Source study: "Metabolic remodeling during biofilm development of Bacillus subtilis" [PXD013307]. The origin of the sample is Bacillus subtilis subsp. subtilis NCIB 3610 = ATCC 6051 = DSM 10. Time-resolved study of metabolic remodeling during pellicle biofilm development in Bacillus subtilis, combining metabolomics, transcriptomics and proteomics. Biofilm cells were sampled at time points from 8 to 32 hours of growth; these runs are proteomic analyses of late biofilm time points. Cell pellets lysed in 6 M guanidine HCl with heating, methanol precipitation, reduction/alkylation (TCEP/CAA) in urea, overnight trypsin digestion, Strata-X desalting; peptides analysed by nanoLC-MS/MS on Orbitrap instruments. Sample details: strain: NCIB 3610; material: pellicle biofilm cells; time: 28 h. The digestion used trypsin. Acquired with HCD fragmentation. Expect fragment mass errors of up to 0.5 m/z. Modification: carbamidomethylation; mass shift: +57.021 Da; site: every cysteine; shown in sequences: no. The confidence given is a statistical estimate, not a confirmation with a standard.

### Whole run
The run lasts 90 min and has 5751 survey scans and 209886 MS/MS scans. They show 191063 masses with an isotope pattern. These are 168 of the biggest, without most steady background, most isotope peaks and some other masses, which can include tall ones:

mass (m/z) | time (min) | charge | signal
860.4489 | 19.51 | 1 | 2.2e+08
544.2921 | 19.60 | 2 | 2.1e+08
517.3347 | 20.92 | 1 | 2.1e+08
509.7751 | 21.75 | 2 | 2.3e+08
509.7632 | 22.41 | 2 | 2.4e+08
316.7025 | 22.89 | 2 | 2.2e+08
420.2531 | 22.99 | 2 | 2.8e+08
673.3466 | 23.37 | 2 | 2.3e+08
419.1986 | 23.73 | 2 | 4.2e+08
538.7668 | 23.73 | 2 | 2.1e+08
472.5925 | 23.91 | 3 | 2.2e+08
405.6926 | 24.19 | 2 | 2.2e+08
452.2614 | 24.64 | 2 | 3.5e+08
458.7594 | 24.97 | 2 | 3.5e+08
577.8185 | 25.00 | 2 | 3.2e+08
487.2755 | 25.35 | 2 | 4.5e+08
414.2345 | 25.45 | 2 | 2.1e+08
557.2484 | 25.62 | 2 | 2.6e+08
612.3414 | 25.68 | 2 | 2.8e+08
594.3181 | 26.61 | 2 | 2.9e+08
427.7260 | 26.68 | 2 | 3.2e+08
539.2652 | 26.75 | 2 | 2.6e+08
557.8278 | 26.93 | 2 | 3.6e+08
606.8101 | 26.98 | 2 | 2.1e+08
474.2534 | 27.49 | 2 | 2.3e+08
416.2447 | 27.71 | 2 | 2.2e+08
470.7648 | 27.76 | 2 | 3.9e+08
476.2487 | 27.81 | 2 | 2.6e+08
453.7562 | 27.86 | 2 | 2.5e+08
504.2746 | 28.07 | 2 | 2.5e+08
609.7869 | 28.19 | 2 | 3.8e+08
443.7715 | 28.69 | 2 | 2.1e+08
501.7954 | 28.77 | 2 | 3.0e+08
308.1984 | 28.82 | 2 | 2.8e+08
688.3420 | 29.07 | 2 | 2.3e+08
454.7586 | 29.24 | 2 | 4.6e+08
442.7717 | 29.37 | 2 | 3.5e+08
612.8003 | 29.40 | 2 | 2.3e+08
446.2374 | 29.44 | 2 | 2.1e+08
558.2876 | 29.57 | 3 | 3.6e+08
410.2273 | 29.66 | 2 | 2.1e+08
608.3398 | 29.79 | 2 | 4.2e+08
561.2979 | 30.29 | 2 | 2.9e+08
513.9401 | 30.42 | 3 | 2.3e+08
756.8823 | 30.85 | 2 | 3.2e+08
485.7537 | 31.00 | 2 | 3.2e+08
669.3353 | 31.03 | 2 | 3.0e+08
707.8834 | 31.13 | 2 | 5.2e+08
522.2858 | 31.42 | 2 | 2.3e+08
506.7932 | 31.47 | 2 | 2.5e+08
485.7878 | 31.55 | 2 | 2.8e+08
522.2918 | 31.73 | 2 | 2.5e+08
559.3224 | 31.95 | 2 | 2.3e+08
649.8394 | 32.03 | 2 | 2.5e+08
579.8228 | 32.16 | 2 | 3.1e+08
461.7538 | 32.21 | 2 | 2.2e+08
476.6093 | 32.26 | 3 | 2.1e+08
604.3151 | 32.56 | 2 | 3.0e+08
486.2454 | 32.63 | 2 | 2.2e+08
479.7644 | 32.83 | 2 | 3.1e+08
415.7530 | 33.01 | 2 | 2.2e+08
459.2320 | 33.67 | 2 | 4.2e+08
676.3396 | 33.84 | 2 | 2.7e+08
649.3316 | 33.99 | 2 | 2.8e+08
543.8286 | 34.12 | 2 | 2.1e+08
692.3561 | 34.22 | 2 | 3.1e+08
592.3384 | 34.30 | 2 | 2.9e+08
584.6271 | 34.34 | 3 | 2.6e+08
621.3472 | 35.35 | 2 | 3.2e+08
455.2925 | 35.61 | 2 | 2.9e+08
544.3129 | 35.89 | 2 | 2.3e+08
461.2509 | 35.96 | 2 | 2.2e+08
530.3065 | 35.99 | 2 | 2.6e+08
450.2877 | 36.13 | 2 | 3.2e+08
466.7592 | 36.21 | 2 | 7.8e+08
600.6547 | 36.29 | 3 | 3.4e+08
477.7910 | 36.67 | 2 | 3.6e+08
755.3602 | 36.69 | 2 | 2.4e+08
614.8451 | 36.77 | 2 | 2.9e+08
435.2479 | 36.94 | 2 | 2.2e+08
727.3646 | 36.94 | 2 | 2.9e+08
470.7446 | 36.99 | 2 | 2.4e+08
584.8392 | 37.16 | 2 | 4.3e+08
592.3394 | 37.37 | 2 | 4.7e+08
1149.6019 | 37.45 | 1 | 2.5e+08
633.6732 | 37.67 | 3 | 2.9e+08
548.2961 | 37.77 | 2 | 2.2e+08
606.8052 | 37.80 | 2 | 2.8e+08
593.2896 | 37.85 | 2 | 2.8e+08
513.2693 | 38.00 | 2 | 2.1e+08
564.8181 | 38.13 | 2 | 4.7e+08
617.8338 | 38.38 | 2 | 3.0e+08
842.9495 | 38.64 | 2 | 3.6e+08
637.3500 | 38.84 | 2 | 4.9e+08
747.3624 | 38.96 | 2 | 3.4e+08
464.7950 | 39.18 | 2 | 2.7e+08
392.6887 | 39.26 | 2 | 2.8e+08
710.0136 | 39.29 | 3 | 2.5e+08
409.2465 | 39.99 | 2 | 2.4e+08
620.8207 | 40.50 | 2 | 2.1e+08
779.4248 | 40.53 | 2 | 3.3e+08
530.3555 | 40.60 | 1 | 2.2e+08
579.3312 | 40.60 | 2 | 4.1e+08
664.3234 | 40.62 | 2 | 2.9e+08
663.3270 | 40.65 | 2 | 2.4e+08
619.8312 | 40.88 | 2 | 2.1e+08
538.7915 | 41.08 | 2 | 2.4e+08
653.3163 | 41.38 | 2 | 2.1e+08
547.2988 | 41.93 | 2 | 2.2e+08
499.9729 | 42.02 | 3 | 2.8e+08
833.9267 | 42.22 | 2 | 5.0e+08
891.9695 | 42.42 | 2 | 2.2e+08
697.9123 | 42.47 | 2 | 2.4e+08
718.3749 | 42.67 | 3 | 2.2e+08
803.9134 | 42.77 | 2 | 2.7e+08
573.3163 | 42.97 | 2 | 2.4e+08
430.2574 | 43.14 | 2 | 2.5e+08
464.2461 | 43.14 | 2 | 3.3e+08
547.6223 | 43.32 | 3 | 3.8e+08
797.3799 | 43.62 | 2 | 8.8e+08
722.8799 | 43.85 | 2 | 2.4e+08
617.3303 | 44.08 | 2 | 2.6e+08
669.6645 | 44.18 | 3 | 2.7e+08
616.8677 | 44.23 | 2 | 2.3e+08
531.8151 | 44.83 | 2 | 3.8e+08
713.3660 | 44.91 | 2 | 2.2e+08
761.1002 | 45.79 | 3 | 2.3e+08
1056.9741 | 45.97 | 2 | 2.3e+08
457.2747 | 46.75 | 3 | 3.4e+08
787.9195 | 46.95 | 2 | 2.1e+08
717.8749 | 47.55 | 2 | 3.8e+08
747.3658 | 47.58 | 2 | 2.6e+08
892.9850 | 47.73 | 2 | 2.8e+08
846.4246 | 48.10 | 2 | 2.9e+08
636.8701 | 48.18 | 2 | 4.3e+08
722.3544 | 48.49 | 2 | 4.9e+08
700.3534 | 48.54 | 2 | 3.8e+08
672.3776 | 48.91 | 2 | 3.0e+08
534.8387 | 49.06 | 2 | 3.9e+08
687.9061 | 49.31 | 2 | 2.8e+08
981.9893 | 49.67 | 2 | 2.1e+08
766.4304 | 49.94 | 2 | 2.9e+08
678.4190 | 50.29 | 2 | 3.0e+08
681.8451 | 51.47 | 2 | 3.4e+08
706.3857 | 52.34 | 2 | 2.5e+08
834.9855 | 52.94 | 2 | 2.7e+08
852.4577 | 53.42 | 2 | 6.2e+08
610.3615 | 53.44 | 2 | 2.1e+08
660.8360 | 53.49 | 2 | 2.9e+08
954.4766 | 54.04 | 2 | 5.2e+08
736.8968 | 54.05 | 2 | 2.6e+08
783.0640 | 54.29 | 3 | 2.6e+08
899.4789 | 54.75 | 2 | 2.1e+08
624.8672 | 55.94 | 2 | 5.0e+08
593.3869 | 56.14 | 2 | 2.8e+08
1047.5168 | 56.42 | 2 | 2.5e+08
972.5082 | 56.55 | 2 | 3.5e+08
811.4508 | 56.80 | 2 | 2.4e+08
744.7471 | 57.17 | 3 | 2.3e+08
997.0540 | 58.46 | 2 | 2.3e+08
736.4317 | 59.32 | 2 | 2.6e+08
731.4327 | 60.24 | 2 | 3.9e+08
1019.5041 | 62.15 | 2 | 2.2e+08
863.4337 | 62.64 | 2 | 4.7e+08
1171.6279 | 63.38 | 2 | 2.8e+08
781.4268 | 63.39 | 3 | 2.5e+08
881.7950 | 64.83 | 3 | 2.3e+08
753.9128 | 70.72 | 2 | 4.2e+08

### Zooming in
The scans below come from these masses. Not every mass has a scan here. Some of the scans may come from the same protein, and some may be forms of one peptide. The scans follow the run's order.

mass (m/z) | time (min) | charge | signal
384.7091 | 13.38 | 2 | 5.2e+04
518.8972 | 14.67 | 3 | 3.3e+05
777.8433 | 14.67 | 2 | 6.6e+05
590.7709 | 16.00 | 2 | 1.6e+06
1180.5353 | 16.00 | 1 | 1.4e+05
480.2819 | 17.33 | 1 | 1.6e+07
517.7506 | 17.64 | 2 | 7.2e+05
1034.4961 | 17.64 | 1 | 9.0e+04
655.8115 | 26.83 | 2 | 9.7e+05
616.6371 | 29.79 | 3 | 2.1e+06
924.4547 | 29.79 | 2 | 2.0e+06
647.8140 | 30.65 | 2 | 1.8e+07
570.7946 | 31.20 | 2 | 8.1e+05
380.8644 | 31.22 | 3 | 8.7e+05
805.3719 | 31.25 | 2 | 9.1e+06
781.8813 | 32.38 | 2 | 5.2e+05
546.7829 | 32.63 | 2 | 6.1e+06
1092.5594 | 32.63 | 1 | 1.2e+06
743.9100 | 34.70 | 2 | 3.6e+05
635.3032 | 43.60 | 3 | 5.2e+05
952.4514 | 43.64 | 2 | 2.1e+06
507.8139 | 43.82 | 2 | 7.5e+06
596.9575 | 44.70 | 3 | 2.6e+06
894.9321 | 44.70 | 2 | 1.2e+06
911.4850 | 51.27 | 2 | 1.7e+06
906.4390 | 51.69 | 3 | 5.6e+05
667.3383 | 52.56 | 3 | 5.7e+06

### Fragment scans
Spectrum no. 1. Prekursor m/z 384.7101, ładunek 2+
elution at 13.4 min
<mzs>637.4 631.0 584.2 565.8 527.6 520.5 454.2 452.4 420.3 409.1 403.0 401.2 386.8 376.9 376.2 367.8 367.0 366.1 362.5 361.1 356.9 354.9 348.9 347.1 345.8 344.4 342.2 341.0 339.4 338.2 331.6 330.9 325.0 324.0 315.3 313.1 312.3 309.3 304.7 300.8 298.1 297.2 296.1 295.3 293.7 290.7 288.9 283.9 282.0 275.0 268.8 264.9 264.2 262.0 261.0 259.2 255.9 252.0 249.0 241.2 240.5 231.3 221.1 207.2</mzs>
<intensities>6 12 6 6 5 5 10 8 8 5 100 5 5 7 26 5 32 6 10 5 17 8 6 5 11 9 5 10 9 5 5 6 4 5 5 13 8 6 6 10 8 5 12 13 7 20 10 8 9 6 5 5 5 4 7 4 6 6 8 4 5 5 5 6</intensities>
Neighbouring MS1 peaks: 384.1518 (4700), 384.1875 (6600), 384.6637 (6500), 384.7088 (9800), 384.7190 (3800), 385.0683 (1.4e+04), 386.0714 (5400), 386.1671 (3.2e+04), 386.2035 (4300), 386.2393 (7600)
Proposed peptides: unidentified

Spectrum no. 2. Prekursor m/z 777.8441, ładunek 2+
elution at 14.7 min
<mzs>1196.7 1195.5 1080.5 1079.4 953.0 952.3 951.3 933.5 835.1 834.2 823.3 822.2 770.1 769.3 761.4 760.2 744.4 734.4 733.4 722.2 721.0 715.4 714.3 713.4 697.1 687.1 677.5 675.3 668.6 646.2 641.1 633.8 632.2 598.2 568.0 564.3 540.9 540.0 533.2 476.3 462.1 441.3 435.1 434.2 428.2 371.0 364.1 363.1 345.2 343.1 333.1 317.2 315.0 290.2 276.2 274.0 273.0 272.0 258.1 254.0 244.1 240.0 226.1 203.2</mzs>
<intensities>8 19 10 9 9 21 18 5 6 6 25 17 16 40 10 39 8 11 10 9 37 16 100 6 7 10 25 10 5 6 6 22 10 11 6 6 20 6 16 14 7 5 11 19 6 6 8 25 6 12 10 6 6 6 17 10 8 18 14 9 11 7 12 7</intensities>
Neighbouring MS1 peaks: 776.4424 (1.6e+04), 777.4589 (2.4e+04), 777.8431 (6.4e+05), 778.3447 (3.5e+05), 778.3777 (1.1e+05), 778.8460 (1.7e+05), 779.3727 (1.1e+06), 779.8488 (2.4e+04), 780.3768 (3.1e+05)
Proposed peptides:
1. DSSADKETSAEASEK	99%
Annotated peaks: 203.2 is b2; 258.1 is y2-H2O; 272.0 is b3-H2O; 276.2 is y2; 290.2 is b3; 333.1 is a4; 343.1 is b4-H2O; 345.2 is y3-H2O; 363.1 is y3; 364.1 is y3 isotope; 434.2 is y4; 476.3 is y9++ or b5; 822.2 is y8; 834.2 is b8; 933.5 is y9-H2O; 951.3 is y9; 1079.4 is y10

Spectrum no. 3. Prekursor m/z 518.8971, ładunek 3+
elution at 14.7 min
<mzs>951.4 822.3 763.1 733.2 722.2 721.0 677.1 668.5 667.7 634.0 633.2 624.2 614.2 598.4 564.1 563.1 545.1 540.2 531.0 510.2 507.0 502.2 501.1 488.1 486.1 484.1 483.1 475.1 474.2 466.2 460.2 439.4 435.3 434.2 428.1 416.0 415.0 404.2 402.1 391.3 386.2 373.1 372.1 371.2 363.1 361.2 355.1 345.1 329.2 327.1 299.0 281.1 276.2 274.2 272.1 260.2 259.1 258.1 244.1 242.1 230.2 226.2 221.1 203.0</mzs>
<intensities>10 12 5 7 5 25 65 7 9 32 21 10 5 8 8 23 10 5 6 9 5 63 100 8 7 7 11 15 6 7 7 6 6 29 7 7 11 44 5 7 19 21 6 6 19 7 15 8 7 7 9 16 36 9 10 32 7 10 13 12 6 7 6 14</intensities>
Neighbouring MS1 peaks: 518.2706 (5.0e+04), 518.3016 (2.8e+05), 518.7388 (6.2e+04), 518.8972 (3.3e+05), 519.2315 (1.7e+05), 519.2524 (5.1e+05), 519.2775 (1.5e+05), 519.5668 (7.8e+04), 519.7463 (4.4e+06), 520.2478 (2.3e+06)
Same neutral mass as scan 2, at another charge and at about the same time. The peaks in common include that scan's b2, y2, y3, y4, y8 and y9.
Proposed peptides:
1. DSSADKETSAEASEK	99%
Annotated peaks: 203.0 is b2; 258.1 is y2-H2O; 272.1 is b3-H2O; 276.2 is y2; 345.1 is y3-H2O; 363.1 is y3; 434.2 is y4; 435.3 is y4 isotope; 540.2 is y10++; 545.1 is y5-H2O; 563.1 is y5; 564.1 is y5 isotope; 633.2 is y12++; 677.1 is y13++; 733.2 is b7; 822.3 is y8; 951.4 is y9

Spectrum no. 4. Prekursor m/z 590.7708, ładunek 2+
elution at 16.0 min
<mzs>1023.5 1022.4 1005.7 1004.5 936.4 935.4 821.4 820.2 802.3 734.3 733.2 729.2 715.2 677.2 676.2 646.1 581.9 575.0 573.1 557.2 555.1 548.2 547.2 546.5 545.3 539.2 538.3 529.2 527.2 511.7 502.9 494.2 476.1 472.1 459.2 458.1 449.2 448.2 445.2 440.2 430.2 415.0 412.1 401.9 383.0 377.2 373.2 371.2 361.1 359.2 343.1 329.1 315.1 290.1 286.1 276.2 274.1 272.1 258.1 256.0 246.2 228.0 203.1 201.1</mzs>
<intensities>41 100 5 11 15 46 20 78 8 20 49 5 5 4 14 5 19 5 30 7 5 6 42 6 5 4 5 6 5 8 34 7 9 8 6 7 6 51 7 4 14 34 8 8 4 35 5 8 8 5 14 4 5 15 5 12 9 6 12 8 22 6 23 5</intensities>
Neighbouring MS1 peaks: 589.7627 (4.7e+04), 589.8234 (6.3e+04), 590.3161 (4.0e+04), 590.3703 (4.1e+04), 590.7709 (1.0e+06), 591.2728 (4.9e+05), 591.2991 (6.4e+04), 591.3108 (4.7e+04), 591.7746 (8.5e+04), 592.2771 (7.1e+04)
Proposed peptides:
1. SASDSGEVATEK	99%
Annotated peaks: 228.0 is b3-H2O; 246.2 is b3; 258.1 is y2-H2O; 276.2 is y2; 343.1 is b4-H2O; 359.2 is y3-H2O; 361.1 is b4; 377.2 is y3; 430.2 is b5-H2O or y4-H2O; 448.2 is y4 or b5; 511.7 is y10++; 529.2 is y5-H2O; 547.2 is y5; 548.2 is y5 isotope; 581.9 is p-H2O++; 676.2 is y6; 677.2 is y6 isotope; 733.2 is y7 or b8; 802.3 is y8-H2O; 820.2 is y8; 821.4 is y8 isotope; 935.4 is y9; 936.4 is y9 isotope; 1022.4 is y10; 1023.5 is y10 isotope

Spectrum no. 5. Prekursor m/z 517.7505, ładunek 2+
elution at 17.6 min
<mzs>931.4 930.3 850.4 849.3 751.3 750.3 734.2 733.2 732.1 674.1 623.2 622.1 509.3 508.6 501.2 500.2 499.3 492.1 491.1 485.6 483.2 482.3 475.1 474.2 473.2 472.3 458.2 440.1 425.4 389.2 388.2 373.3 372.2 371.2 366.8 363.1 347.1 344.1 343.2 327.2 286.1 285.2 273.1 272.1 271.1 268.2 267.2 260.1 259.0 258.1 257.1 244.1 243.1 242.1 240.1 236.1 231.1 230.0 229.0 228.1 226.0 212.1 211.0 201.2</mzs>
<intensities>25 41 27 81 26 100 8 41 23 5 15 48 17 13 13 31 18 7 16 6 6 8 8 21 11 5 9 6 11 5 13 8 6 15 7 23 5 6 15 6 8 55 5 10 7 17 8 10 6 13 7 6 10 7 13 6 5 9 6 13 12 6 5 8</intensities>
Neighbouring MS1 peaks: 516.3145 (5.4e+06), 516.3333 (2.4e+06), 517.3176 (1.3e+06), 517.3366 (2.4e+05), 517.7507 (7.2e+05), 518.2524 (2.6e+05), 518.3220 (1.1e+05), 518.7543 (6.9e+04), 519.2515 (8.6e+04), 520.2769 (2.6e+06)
Proposed peptides:
1. NAVQMQSEK	99%
Annotated peaks: 257.1 is a3; 258.1 is y2-H2O; 267.2 is b3-H2O; 268.2 is b3-NH3; 285.2 is b3; 363.1 is y3; 425.4 is y7++; 473.2 is y4-H2O; 474.2 is y4-NH3; 475.1 is y4-NH3 isotope; 491.1 is y4; 492.1 is y4 isotope; 508.6 is p-H2O++; 622.1 is y5; 623.2 is y5 isotope; 750.3 is y6; 751.3 is y6 isotope; 849.3 is y7; 850.4 is y7 isotope

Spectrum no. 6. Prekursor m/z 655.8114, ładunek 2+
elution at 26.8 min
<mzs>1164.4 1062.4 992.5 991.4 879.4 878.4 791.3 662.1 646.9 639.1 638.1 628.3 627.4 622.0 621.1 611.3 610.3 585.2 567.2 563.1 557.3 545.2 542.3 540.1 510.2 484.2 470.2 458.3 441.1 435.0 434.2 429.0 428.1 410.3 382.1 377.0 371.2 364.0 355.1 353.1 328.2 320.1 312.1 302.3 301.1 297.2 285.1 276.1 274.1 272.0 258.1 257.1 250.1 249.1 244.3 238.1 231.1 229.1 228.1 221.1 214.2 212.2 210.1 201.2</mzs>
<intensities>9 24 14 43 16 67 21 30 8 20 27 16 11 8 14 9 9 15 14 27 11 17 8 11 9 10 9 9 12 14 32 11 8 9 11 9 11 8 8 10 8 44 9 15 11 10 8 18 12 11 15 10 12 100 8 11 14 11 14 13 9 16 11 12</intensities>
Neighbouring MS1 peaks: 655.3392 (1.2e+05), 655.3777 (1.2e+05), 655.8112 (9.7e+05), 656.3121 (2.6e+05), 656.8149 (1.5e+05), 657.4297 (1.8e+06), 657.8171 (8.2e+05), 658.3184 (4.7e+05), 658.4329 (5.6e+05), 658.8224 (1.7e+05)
Proposed peptides:
1. M(ox)TALSEVEGTEK	99%
Annotated peaks: 231.1 is b2-H2O; 249.1 is b2; 276.1 is y2; 320.1 is b3; 377.0 is y3; 434.2 is y4; 545.2 is y5-H2O; 563.1 is y5; 646.9 is p-H2O++; 791.3 is y7; 878.4 is y8; 879.4 is y8 isotope; 991.4 is y9; 992.5 is y9 isotope; 1062.4 is y10; 1164.4 is b11

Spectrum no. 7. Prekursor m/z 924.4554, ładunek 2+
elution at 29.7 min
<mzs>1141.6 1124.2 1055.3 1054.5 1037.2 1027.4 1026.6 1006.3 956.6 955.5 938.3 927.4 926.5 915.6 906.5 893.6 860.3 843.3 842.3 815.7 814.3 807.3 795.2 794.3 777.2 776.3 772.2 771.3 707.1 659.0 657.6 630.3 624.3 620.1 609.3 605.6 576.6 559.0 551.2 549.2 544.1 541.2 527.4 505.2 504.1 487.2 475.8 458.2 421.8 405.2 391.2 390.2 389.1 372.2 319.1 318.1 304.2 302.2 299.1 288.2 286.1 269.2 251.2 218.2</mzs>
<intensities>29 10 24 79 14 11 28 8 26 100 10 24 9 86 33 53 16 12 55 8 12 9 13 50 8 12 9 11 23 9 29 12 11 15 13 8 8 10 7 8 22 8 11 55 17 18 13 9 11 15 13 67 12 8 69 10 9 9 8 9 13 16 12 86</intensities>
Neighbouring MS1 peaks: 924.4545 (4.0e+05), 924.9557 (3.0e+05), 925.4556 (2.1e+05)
Proposed peptides:
1. EREELNAIVSSDDATAK	99%
Annotated peaks: 218.2 is y2; 269.2 is b2-NH3; 286.1 is b2; 302.2 is y3-NH3; 319.1 is y3; 372.2 is y4-H2O; 390.2 is y4; 391.2 is y4 isotope; 487.2 is y5-H2O; 505.2 is y5; 544.1 is b4; 620.1 is y6; 707.1 is y7; 771.3 is b6; 776.3 is y8-H2O; 794.3 is y8; 795.2 is y8 isotope; 814.3 is a7; 842.3 is b7; 843.3 is b7 isotope; 893.6 is y9; 915.6 is p-H2O++; 955.5 is b8; 956.6 is b8 isotope; 1006.3 is y10; 1054.5 is b9; 1055.3 is b9 isotope; 1141.6 is b10

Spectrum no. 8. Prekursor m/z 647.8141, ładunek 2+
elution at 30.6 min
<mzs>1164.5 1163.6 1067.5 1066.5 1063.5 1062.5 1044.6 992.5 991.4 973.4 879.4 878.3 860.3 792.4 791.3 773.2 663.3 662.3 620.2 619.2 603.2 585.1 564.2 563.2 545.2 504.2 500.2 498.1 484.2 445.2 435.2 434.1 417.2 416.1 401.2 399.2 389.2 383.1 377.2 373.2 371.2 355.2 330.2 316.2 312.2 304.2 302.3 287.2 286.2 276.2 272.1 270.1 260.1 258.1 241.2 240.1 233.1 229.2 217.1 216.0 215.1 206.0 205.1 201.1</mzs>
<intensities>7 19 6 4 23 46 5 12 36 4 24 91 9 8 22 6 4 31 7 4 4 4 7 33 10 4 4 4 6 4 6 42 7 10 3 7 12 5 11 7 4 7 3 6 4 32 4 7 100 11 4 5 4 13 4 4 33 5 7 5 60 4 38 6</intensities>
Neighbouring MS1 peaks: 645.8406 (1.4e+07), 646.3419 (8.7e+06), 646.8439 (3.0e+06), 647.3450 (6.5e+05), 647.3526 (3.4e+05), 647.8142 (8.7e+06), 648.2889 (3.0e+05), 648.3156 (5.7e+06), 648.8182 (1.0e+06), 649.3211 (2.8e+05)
Against scan 6, the neutral mass is about 15.99 Da lighter. Recurring here: scan 6's y2, y3, y4, y5, y7, y8, y9 and y10. Moved by the same mass: scan 6's b2 to 233.1, b3 to 304.2.
Proposed peptides:
1. MTALSEVEGTEK	99%
Annotated peaks: 205.1 is a2; 215.1 is b2-H2O; 233.1 is b2; 258.1 is y2-H2O; 276.2 is y2; 286.2 is b3-H2O; 304.2 is b3; 377.2 is y3; 389.2 is a4; 399.2 is b4-H2O; 416.1 is y4-H2O; 434.1 is y4; 435.2 is y4 isotope; 504.2 is b5; 545.2 is y5-H2O; 563.2 is y5; 564.2 is y5 isotope; 662.3 is y6; 663.3 is y6 isotope; 773.2 is y7-H2O; 791.3 is y7; 792.4 is y7 isotope; 860.3 is y8-H2O; 878.3 is y8; 879.4 is y8 isotope; 973.4 is y9-H2O; 991.4 is y9; 992.5 is y9 isotope; 1044.6 is y10-H2O; 1062.5 is y10; 1063.5 is y10 isotope; 1163.6 is y11; 1164.5 is y11 isotope

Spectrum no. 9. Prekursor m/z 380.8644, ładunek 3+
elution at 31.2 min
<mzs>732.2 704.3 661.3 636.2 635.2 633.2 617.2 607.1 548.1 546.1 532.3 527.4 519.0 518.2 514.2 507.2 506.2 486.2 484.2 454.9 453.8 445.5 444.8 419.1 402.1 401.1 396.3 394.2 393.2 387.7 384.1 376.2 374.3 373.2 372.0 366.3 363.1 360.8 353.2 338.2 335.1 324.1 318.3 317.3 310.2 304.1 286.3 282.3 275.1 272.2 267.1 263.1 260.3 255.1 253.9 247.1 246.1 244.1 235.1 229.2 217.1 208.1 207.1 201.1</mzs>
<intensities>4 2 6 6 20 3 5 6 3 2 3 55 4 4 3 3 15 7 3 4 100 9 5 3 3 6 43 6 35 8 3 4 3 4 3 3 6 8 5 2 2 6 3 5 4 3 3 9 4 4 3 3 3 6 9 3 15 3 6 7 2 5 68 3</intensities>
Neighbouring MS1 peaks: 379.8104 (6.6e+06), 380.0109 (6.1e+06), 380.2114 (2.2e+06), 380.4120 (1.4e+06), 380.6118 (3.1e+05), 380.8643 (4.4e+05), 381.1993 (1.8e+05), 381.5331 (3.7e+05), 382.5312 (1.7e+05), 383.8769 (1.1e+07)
Proposed peptides:
1. SFDREIFAR	99%
Annotated peaks: 207.1 is a2; 217.1 is b2-H2O; 235.1 is b2; 246.1 is y2; 253.9 is y4++ or b4++; 393.2 is y3; 394.2 is y3 isotope; 396.3 is y6++; 453.8 is y7++; 506.2 is b4 or y4; 527.4 is y8++; 635.2 is b5; 636.2 is b5 isotope

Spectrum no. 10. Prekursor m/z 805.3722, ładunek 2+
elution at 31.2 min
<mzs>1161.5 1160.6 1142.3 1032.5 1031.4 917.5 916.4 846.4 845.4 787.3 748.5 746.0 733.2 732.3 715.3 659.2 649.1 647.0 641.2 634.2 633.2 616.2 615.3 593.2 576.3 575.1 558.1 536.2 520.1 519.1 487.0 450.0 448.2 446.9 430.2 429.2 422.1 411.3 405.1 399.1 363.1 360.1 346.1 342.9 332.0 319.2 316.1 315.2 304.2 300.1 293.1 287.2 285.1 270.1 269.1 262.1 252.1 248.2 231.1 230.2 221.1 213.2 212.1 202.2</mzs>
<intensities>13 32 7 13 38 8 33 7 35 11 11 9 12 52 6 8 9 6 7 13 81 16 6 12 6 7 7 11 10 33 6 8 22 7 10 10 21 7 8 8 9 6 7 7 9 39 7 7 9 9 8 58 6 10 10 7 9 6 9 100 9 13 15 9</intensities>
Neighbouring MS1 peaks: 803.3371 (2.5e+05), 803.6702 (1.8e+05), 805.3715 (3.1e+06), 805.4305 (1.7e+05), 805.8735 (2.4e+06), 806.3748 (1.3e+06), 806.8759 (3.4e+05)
Proposed peptides:
1. TQGYEDALVNAEGDK	99%
Annotated peaks: 202.2 is a2; 212.1 is b2-H2O; 230.2 is b2; 262.1 is y2; 269.1 is b3-H2O; 270.1 is b3-NH3; 287.2 is b3; 319.2 is y3; 422.1 is a4; 448.2 is y4; 519.1 is y5; 520.1 is y5 isotope; 615.3 is y6-H2O; 616.2 is y6-NH3; 633.2 is y6; 634.2 is y6 isotope; 715.3 is y7-NH3; 732.3 is y7; 733.2 is y7 isotope; 845.4 is y8; 846.4 is y8 isotope; 916.4 is y9; 917.5 is y9 isotope; 1031.4 is y10; 1032.5 is y10 isotope; 1160.6 is y11; 1161.5 is y11 isotope

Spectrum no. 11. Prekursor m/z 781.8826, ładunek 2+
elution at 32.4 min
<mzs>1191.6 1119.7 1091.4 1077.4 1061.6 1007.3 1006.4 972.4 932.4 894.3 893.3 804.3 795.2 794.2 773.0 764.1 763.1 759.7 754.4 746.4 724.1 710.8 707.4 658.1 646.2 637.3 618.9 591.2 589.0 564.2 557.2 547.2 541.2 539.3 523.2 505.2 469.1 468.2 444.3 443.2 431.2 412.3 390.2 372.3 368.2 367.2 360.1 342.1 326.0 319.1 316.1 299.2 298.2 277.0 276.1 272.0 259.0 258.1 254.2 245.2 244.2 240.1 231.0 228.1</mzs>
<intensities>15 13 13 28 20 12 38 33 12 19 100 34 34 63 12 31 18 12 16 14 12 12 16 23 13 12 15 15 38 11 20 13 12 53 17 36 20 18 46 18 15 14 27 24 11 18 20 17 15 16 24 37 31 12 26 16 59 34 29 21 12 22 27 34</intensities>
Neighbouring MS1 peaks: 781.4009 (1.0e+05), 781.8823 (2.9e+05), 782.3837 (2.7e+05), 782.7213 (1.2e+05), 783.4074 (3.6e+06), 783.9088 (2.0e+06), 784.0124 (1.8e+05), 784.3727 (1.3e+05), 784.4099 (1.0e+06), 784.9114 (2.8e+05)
Against scan 7, this peptide measures about 285.15 Da lighter. The peaks in common include scan 7's y3, y4, y5, y7, y8, y9 and y10. Shifted by that mass: that scan's b4 to 259.0 (b2 here), b7 to 557.2 (b5 here).
Proposed peptides:
1. EELNAIVSSDDATAK	99%
Annotated peaks: 231.0 is a2; 259.0 is b2; 319.1 is y3; 390.2 is y4; 468.2 is b4-H2O; 469.1 is b4-NH3; 505.2 is y5; 539.3 is y11++; 557.2 is b5; 707.4 is y7; 773.0 is p-H2O++; 794.2 is y8; 795.2 is y8 isotope; 893.3 is y9; 894.3 is y9 isotope; 1006.4 is y10; 1007.3 is y10 isotope; 1077.4 is y11; 1191.6 is y12

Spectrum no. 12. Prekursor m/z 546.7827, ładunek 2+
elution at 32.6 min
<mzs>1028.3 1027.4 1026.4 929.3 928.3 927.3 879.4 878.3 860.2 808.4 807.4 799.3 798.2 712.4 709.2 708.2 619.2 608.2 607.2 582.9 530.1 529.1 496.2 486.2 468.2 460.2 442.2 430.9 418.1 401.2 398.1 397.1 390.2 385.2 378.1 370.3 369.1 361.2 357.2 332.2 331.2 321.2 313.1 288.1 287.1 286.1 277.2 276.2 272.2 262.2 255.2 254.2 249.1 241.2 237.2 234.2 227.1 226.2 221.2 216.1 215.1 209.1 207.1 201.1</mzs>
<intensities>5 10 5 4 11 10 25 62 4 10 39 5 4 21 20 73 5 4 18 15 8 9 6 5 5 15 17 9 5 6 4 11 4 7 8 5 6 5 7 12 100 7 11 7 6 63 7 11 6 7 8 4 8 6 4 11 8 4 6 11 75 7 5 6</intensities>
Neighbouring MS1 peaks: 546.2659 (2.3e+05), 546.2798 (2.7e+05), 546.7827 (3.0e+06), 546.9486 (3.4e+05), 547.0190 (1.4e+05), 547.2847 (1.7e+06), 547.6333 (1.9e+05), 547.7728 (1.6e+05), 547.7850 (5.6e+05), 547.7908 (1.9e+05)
Proposed peptides:
1. DVAVTFEPSK	99%
Annotated peaks: 215.1 is b2; 234.2 is y2; 286.1 is b3; 313.1 is y3-H2O; 331.2 is y3; 357.2 is a4; 385.2 is b4; 430.9 is y8-H2O++; 442.2 is y4-H2O; 460.2 is y4; 468.2 is b5-H2O; 486.2 is b5; 607.2 is y5; 608.2 is y5 isotope; 708.2 is y6; 709.2 is y6 isotope; 807.4 is y7; 808.4 is y7 isotope; 878.3 is y8; 879.4 is y8 isotope; 928.3 is b9-H2O; 929.3 is b9-H2O isotope

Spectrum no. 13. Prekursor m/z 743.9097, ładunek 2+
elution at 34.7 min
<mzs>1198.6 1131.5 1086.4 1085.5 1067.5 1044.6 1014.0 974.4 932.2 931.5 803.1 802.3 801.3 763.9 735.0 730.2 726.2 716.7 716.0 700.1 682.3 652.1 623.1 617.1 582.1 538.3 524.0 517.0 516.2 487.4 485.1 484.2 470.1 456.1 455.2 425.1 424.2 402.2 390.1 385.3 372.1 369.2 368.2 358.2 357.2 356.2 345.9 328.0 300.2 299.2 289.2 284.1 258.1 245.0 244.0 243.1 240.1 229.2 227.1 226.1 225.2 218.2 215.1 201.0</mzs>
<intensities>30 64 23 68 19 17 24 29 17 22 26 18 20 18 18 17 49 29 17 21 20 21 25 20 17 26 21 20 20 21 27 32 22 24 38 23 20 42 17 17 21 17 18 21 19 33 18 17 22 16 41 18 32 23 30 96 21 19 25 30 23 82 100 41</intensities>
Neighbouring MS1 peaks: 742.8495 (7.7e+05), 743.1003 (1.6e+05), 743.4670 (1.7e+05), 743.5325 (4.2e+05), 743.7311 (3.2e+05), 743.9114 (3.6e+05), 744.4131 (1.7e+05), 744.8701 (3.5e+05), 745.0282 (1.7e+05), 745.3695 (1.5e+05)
Proposed peptides:
1. ELISIEREDIAAK	99%
Annotated peaks: 215.1 is a2; 218.2 is y2; 225.2 is b2-H2O; 243.1 is b2; 289.2 is y3; 356.2 is b3; 402.2 is y4; 425.1 is b4-H2O; 538.3 is b5-H2O; 735.0 is p-H2O++; 931.5 is y8; 1044.6 is y9; 1067.5 is b9-H2O; 1085.5 is b9; 1086.4 is b9 isotope; 1131.5 is y10; 1198.6 is b10

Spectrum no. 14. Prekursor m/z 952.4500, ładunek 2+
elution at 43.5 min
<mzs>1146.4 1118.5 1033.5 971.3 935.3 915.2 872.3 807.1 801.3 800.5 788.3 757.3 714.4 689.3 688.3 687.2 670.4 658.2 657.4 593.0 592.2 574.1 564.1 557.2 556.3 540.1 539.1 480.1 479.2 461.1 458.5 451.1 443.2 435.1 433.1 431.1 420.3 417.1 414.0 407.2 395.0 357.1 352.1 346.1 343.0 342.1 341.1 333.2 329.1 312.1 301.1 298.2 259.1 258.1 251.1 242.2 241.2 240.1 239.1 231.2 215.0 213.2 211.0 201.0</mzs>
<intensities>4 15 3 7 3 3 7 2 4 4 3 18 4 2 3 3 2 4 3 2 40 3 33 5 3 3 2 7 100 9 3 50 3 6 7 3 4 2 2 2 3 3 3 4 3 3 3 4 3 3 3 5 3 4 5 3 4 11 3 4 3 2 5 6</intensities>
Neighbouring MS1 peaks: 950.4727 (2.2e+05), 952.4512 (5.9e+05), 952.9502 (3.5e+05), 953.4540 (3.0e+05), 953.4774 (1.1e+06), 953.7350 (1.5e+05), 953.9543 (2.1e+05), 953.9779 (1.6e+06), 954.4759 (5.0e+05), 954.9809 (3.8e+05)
Proposed peptides:
1. GTVVTETADDDLFTTYR	90%
Annotated peaks: 240.1 is b3-H2O; 258.1 is b3; 357.1 is b4; 540.1 is y4; 687.2 is y5; 800.5 is y6

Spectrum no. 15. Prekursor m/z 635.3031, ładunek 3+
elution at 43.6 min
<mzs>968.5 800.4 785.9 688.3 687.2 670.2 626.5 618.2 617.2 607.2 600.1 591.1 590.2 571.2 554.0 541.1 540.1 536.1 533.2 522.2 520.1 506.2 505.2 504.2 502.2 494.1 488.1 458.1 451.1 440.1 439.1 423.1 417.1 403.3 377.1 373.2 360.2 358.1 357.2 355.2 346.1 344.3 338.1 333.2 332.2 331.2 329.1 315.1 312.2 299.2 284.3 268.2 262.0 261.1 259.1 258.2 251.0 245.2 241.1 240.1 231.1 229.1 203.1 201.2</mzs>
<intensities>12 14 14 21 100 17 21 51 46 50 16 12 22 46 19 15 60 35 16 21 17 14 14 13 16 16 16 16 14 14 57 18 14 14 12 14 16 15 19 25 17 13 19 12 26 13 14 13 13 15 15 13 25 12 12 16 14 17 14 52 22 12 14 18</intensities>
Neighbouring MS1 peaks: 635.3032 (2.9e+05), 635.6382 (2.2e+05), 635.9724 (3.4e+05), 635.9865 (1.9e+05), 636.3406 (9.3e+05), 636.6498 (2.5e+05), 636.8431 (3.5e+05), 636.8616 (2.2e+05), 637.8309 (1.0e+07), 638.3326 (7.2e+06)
Same neutral mass as scan 14, at another charge and at about the same time. Shared peaks include scan 14's b3, b4, y4, y5 and y6.
Proposed peptides:
1. GTVVTETADDDLFTTYR	99%
Annotated peaks: 240.1 is b3-H2O; 258.2 is b3; 329.1 is a4; 338.1 is y2; 344.3 is y5++; 357.2 is b4; 439.1 is y3; 440.1 is y3 isotope; 458.1 is b5 or y7++; 522.2 is y4-H2O; 540.1 is y4; 541.1 is y4 isotope; 670.2 is b7-H2O or y5-NH3; 687.2 is y5; 800.4 is y6

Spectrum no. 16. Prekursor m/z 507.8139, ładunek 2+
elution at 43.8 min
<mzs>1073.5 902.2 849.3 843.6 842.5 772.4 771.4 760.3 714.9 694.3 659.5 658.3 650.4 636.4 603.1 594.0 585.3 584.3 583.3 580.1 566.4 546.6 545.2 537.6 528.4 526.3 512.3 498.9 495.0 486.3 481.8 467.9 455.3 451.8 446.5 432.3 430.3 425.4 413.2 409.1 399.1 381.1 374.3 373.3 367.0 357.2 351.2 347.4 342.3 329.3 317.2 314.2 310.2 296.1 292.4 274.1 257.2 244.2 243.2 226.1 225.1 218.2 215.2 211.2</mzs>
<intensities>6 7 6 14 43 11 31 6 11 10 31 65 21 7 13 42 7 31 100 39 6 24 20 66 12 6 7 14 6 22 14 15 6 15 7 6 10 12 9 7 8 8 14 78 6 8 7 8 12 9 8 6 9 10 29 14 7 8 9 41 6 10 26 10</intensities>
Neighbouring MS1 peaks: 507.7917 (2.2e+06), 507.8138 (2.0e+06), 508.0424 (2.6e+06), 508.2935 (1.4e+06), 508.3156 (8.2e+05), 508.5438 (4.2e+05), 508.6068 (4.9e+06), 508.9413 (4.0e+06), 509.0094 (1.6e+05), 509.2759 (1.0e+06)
Proposed peptides:
1. ATAIIDLVAK	99%
Annotated peaks: 218.2 is y2; 226.1 is b3-H2O; 317.2 is y3; 357.2 is b4; 430.3 is y4; 498.9 is p-H2O++; 545.2 is y5; 658.3 is y6; 659.5 is y6 isotope; 771.4 is y7; 772.4 is y7 isotope; 842.5 is y8; 843.6 is y8 isotope

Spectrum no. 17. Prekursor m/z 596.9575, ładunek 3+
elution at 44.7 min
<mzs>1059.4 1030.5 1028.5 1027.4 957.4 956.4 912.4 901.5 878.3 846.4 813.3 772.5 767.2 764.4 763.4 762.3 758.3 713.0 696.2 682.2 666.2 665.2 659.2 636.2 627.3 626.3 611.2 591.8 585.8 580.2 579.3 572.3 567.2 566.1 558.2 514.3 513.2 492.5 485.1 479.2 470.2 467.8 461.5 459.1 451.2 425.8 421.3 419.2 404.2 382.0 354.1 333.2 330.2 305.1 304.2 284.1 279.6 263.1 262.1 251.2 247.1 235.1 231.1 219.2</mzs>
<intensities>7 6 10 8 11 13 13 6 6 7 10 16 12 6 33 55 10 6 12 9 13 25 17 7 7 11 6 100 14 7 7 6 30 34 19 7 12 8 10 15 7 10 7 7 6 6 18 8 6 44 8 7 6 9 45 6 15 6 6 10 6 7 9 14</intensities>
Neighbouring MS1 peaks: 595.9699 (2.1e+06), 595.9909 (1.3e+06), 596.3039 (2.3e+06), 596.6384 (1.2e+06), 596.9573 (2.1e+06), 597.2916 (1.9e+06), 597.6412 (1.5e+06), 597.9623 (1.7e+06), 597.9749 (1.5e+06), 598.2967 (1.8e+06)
Proposed peptides:
1. FDIHLSENAPVFDER	99%
Annotated peaks: 235.1 is a2; 263.1 is b2; 304.2 is y2; 333.2 is y5++; 382.0 is y6++; 419.2 is y3; 479.2 is b8++; 513.2 is b4; 566.1 is y4; 626.3 is b5; 665.2 is y5; 666.2 is y5 isotope; 762.3 is y6; 763.4 is y6 isotope; 956.4 is b8; 1027.4 is b9; 1059.4 is y9-NH3

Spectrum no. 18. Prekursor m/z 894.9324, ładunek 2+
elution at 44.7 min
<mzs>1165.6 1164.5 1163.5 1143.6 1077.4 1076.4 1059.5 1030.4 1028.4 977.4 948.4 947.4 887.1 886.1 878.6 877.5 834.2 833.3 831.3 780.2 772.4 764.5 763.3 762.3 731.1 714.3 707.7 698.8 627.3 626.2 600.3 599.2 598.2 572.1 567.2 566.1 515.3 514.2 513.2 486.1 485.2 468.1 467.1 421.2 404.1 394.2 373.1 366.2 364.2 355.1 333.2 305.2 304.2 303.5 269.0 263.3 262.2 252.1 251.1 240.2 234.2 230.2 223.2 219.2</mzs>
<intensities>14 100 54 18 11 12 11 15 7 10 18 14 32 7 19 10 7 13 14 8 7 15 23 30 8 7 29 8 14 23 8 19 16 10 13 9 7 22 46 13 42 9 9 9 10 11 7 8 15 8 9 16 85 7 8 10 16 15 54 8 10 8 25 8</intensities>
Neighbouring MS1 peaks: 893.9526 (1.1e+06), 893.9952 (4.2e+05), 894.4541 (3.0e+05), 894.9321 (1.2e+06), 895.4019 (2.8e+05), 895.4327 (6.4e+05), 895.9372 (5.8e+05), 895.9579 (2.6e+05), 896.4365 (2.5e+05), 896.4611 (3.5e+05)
Same neutral mass as scan 17, at another charge and at about the same time. Shared peaks include scan 17's b4, b5, y2, y4 and y6.
Proposed peptides:
1. FDIHLSENAPVFDER	99%
Annotated peaks: 304.2 is y2; 485.2 is a4; 513.2 is b4; 566.1 is y4; 598.2 is a5; 626.2 is b5; 762.3 is y6; 833.3 is y7; 834.2 is y7 isotope; 886.1 is p-H2O++; 947.4 is y8; 1059.5 is y9-NH3; 1076.4 is y9; 1163.5 is y10

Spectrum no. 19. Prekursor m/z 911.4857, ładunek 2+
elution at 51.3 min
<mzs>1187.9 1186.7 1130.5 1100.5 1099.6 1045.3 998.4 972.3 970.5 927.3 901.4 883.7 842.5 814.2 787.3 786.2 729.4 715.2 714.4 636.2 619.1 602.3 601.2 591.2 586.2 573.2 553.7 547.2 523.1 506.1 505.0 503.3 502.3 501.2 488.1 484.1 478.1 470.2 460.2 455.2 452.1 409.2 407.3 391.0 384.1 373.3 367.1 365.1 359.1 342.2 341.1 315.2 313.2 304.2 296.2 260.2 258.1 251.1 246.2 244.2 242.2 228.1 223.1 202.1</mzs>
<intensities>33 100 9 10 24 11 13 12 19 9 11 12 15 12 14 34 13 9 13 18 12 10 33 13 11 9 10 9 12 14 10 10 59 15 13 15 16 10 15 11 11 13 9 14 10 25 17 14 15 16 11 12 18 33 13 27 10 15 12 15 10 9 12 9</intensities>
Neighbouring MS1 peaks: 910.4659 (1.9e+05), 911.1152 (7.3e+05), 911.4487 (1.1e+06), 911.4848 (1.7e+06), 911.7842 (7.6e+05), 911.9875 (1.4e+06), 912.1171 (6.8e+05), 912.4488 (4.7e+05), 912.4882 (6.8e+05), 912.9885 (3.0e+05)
Proposed peptides:
1. ASYSNLSEQQLVELIK	99%
Annotated peaks: 242.2 is y2-H2O; 260.2 is y2; 304.2 is b3-H2O; 373.3 is y3; 391.0 is b4-H2O; 409.2 is b4; 502.3 is y4; 503.3 is y4 isotope; 506.1 is b5-NH3; 523.1 is b5; 601.2 is y5; 602.3 is y5 isotope; 619.1 is b6-NH3; 636.2 is b6; 714.4 is y6; 842.5 is y7; 970.5 is y8; 1099.6 is y9; 1100.5 is y9 isotope; 1186.7 is y10; 1187.9 is y10 isotope

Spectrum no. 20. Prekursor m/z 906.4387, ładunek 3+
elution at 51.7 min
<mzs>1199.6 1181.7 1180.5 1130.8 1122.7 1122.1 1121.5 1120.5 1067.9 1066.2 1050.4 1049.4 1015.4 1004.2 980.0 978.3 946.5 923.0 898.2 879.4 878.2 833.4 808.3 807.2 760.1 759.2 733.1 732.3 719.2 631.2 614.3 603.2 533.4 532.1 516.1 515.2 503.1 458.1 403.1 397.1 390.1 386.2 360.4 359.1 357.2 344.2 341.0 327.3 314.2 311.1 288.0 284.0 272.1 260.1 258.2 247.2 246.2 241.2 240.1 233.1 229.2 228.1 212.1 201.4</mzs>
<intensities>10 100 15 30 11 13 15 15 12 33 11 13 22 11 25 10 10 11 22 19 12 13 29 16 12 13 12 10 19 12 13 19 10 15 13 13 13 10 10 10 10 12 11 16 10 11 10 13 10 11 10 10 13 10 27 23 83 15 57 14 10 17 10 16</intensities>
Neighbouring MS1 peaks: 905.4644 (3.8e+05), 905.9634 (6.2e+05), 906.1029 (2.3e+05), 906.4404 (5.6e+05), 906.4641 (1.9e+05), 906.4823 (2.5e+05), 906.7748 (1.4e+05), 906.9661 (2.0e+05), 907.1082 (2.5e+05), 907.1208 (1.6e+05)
Proposed peptides:
1. GTVVTETADDDLFTTYRLDLEDAR via the M+1 peak	40%
Annotated peaks: 228.1 is y2-H2O; 240.1 is b3-H2O; 246.2 is y2; 258.2 is b3; 344.2 is y3-NH3; 357.2 is b4; 458.1 is b5; 603.2 is y5; 759.2 is b8; 807.2 is y13++; 1015.4 is y17++; 1180.5 is y20++

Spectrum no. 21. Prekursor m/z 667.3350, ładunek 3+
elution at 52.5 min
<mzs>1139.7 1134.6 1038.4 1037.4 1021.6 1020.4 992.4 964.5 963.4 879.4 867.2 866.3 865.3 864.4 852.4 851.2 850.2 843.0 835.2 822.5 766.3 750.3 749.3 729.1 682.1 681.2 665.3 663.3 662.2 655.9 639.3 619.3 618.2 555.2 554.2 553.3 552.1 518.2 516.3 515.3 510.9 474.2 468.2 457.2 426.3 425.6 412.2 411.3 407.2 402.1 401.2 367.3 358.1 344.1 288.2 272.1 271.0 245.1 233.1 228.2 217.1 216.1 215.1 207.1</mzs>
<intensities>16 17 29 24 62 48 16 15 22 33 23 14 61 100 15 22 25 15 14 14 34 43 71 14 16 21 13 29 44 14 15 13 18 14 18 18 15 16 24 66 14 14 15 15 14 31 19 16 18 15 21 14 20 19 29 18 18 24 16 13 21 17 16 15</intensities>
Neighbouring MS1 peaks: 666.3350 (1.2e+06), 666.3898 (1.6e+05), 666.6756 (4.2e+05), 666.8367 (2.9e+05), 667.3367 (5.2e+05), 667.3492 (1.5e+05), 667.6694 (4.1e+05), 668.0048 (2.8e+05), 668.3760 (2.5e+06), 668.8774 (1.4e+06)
Proposed peptides:
1. WEDLHGEIGVDSFNLLR	99%
Annotated peaks: 288.2 is y2; 401.2 is y3; 510.9 is y9++; 515.3 is y4; 516.3 is y4 isotope; 662.2 is y5; 681.2 is b5; 729.1 is y13++; 749.3 is y6; 750.3 is y6 isotope; 843.0 is y15++; 864.4 is y7; 865.3 is y7 isotope; 867.2 is b7; 963.4 is y8; 964.5 is y8 isotope; 1020.4 is y9; 1037.4 is b9

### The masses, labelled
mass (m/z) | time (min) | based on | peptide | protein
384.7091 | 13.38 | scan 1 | unlabelled | -
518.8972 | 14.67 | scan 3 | DSSADKETSAEASEK | spoIIIAH
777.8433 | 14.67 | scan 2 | DSSADKETSAEASEK | spoIIIAH
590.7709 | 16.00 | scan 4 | SASDSGEVATEK | spoIIIAH
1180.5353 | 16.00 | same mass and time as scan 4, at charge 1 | SASDSGEVATEK | spoIIIAH
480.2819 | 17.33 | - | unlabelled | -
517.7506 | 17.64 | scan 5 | NAVQMQSEK | spoIIIAH
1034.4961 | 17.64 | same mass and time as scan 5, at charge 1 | NAVQMQSEK | spoIIIAH
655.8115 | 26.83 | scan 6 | M(ox)TALSEVEGTEK | spoIIIAH
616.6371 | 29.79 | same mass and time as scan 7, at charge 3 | EREELNAIVSSDDATAK | spoIIIAH
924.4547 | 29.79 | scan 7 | EREELNAIVSSDDATAK | spoIIIAH
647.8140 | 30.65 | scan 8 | MTALSEVEGTEK | spoIIIAH
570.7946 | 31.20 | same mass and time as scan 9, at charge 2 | SFDREIFAR | yopJ
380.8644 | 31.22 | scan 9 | SFDREIFAR | yopJ
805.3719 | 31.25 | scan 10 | TQGYEDALVNAEGDK | spoIIIAH
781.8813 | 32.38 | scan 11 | EELNAIVSSDDATAK | spoIIIAH
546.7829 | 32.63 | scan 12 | DVAVTFEPSK | spoIIIAH
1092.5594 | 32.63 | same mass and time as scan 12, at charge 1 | DVAVTFEPSK | spoIIIAH
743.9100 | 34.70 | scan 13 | ELISIEREDIAAK | yopJ
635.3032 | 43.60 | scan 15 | GTVVTETADDDLFTTYR | spoIIIAH
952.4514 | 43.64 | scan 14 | GTVVTETADDDLFTTYR | spoIIIAH
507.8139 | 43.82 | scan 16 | ATAIIDLVAK | spoIIIAH
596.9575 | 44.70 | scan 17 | FDIHLSENAPVFDER | yopJ
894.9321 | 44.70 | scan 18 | FDIHLSENAPVFDER | yopJ
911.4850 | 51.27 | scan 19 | ASYSNLSEQQLVELIK | yopJ
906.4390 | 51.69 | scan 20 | GTVVTETADDDLFTTYRLDLEDAR via the M+1 peak (only a guess) | spoIIIAH, if the peptide is right
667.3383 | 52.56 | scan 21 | WEDLHGEIGVDSFNLLR | yopJ

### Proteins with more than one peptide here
- Scans 2, 3, 4, 5, 6, 7, 8, 10, 11, 12, 14, 15 and 16: 10 peptides of Stage III sporulation protein AH (spoIIIAH, P49785). These scans cover residues 31-51, 79-110, 120-136, 145-156, 164-178, 193-202 and 209-218 of its 218 residues. Scan 20 may belong here too.
- Scans 9, 13, 17, 18, 19 and 21: 5 peptides of SPbeta prophage-derived uncharacterized protein YopJ (yopJ, O31928). These scans cover residues 10-70 and 116-124 of its 138 residues.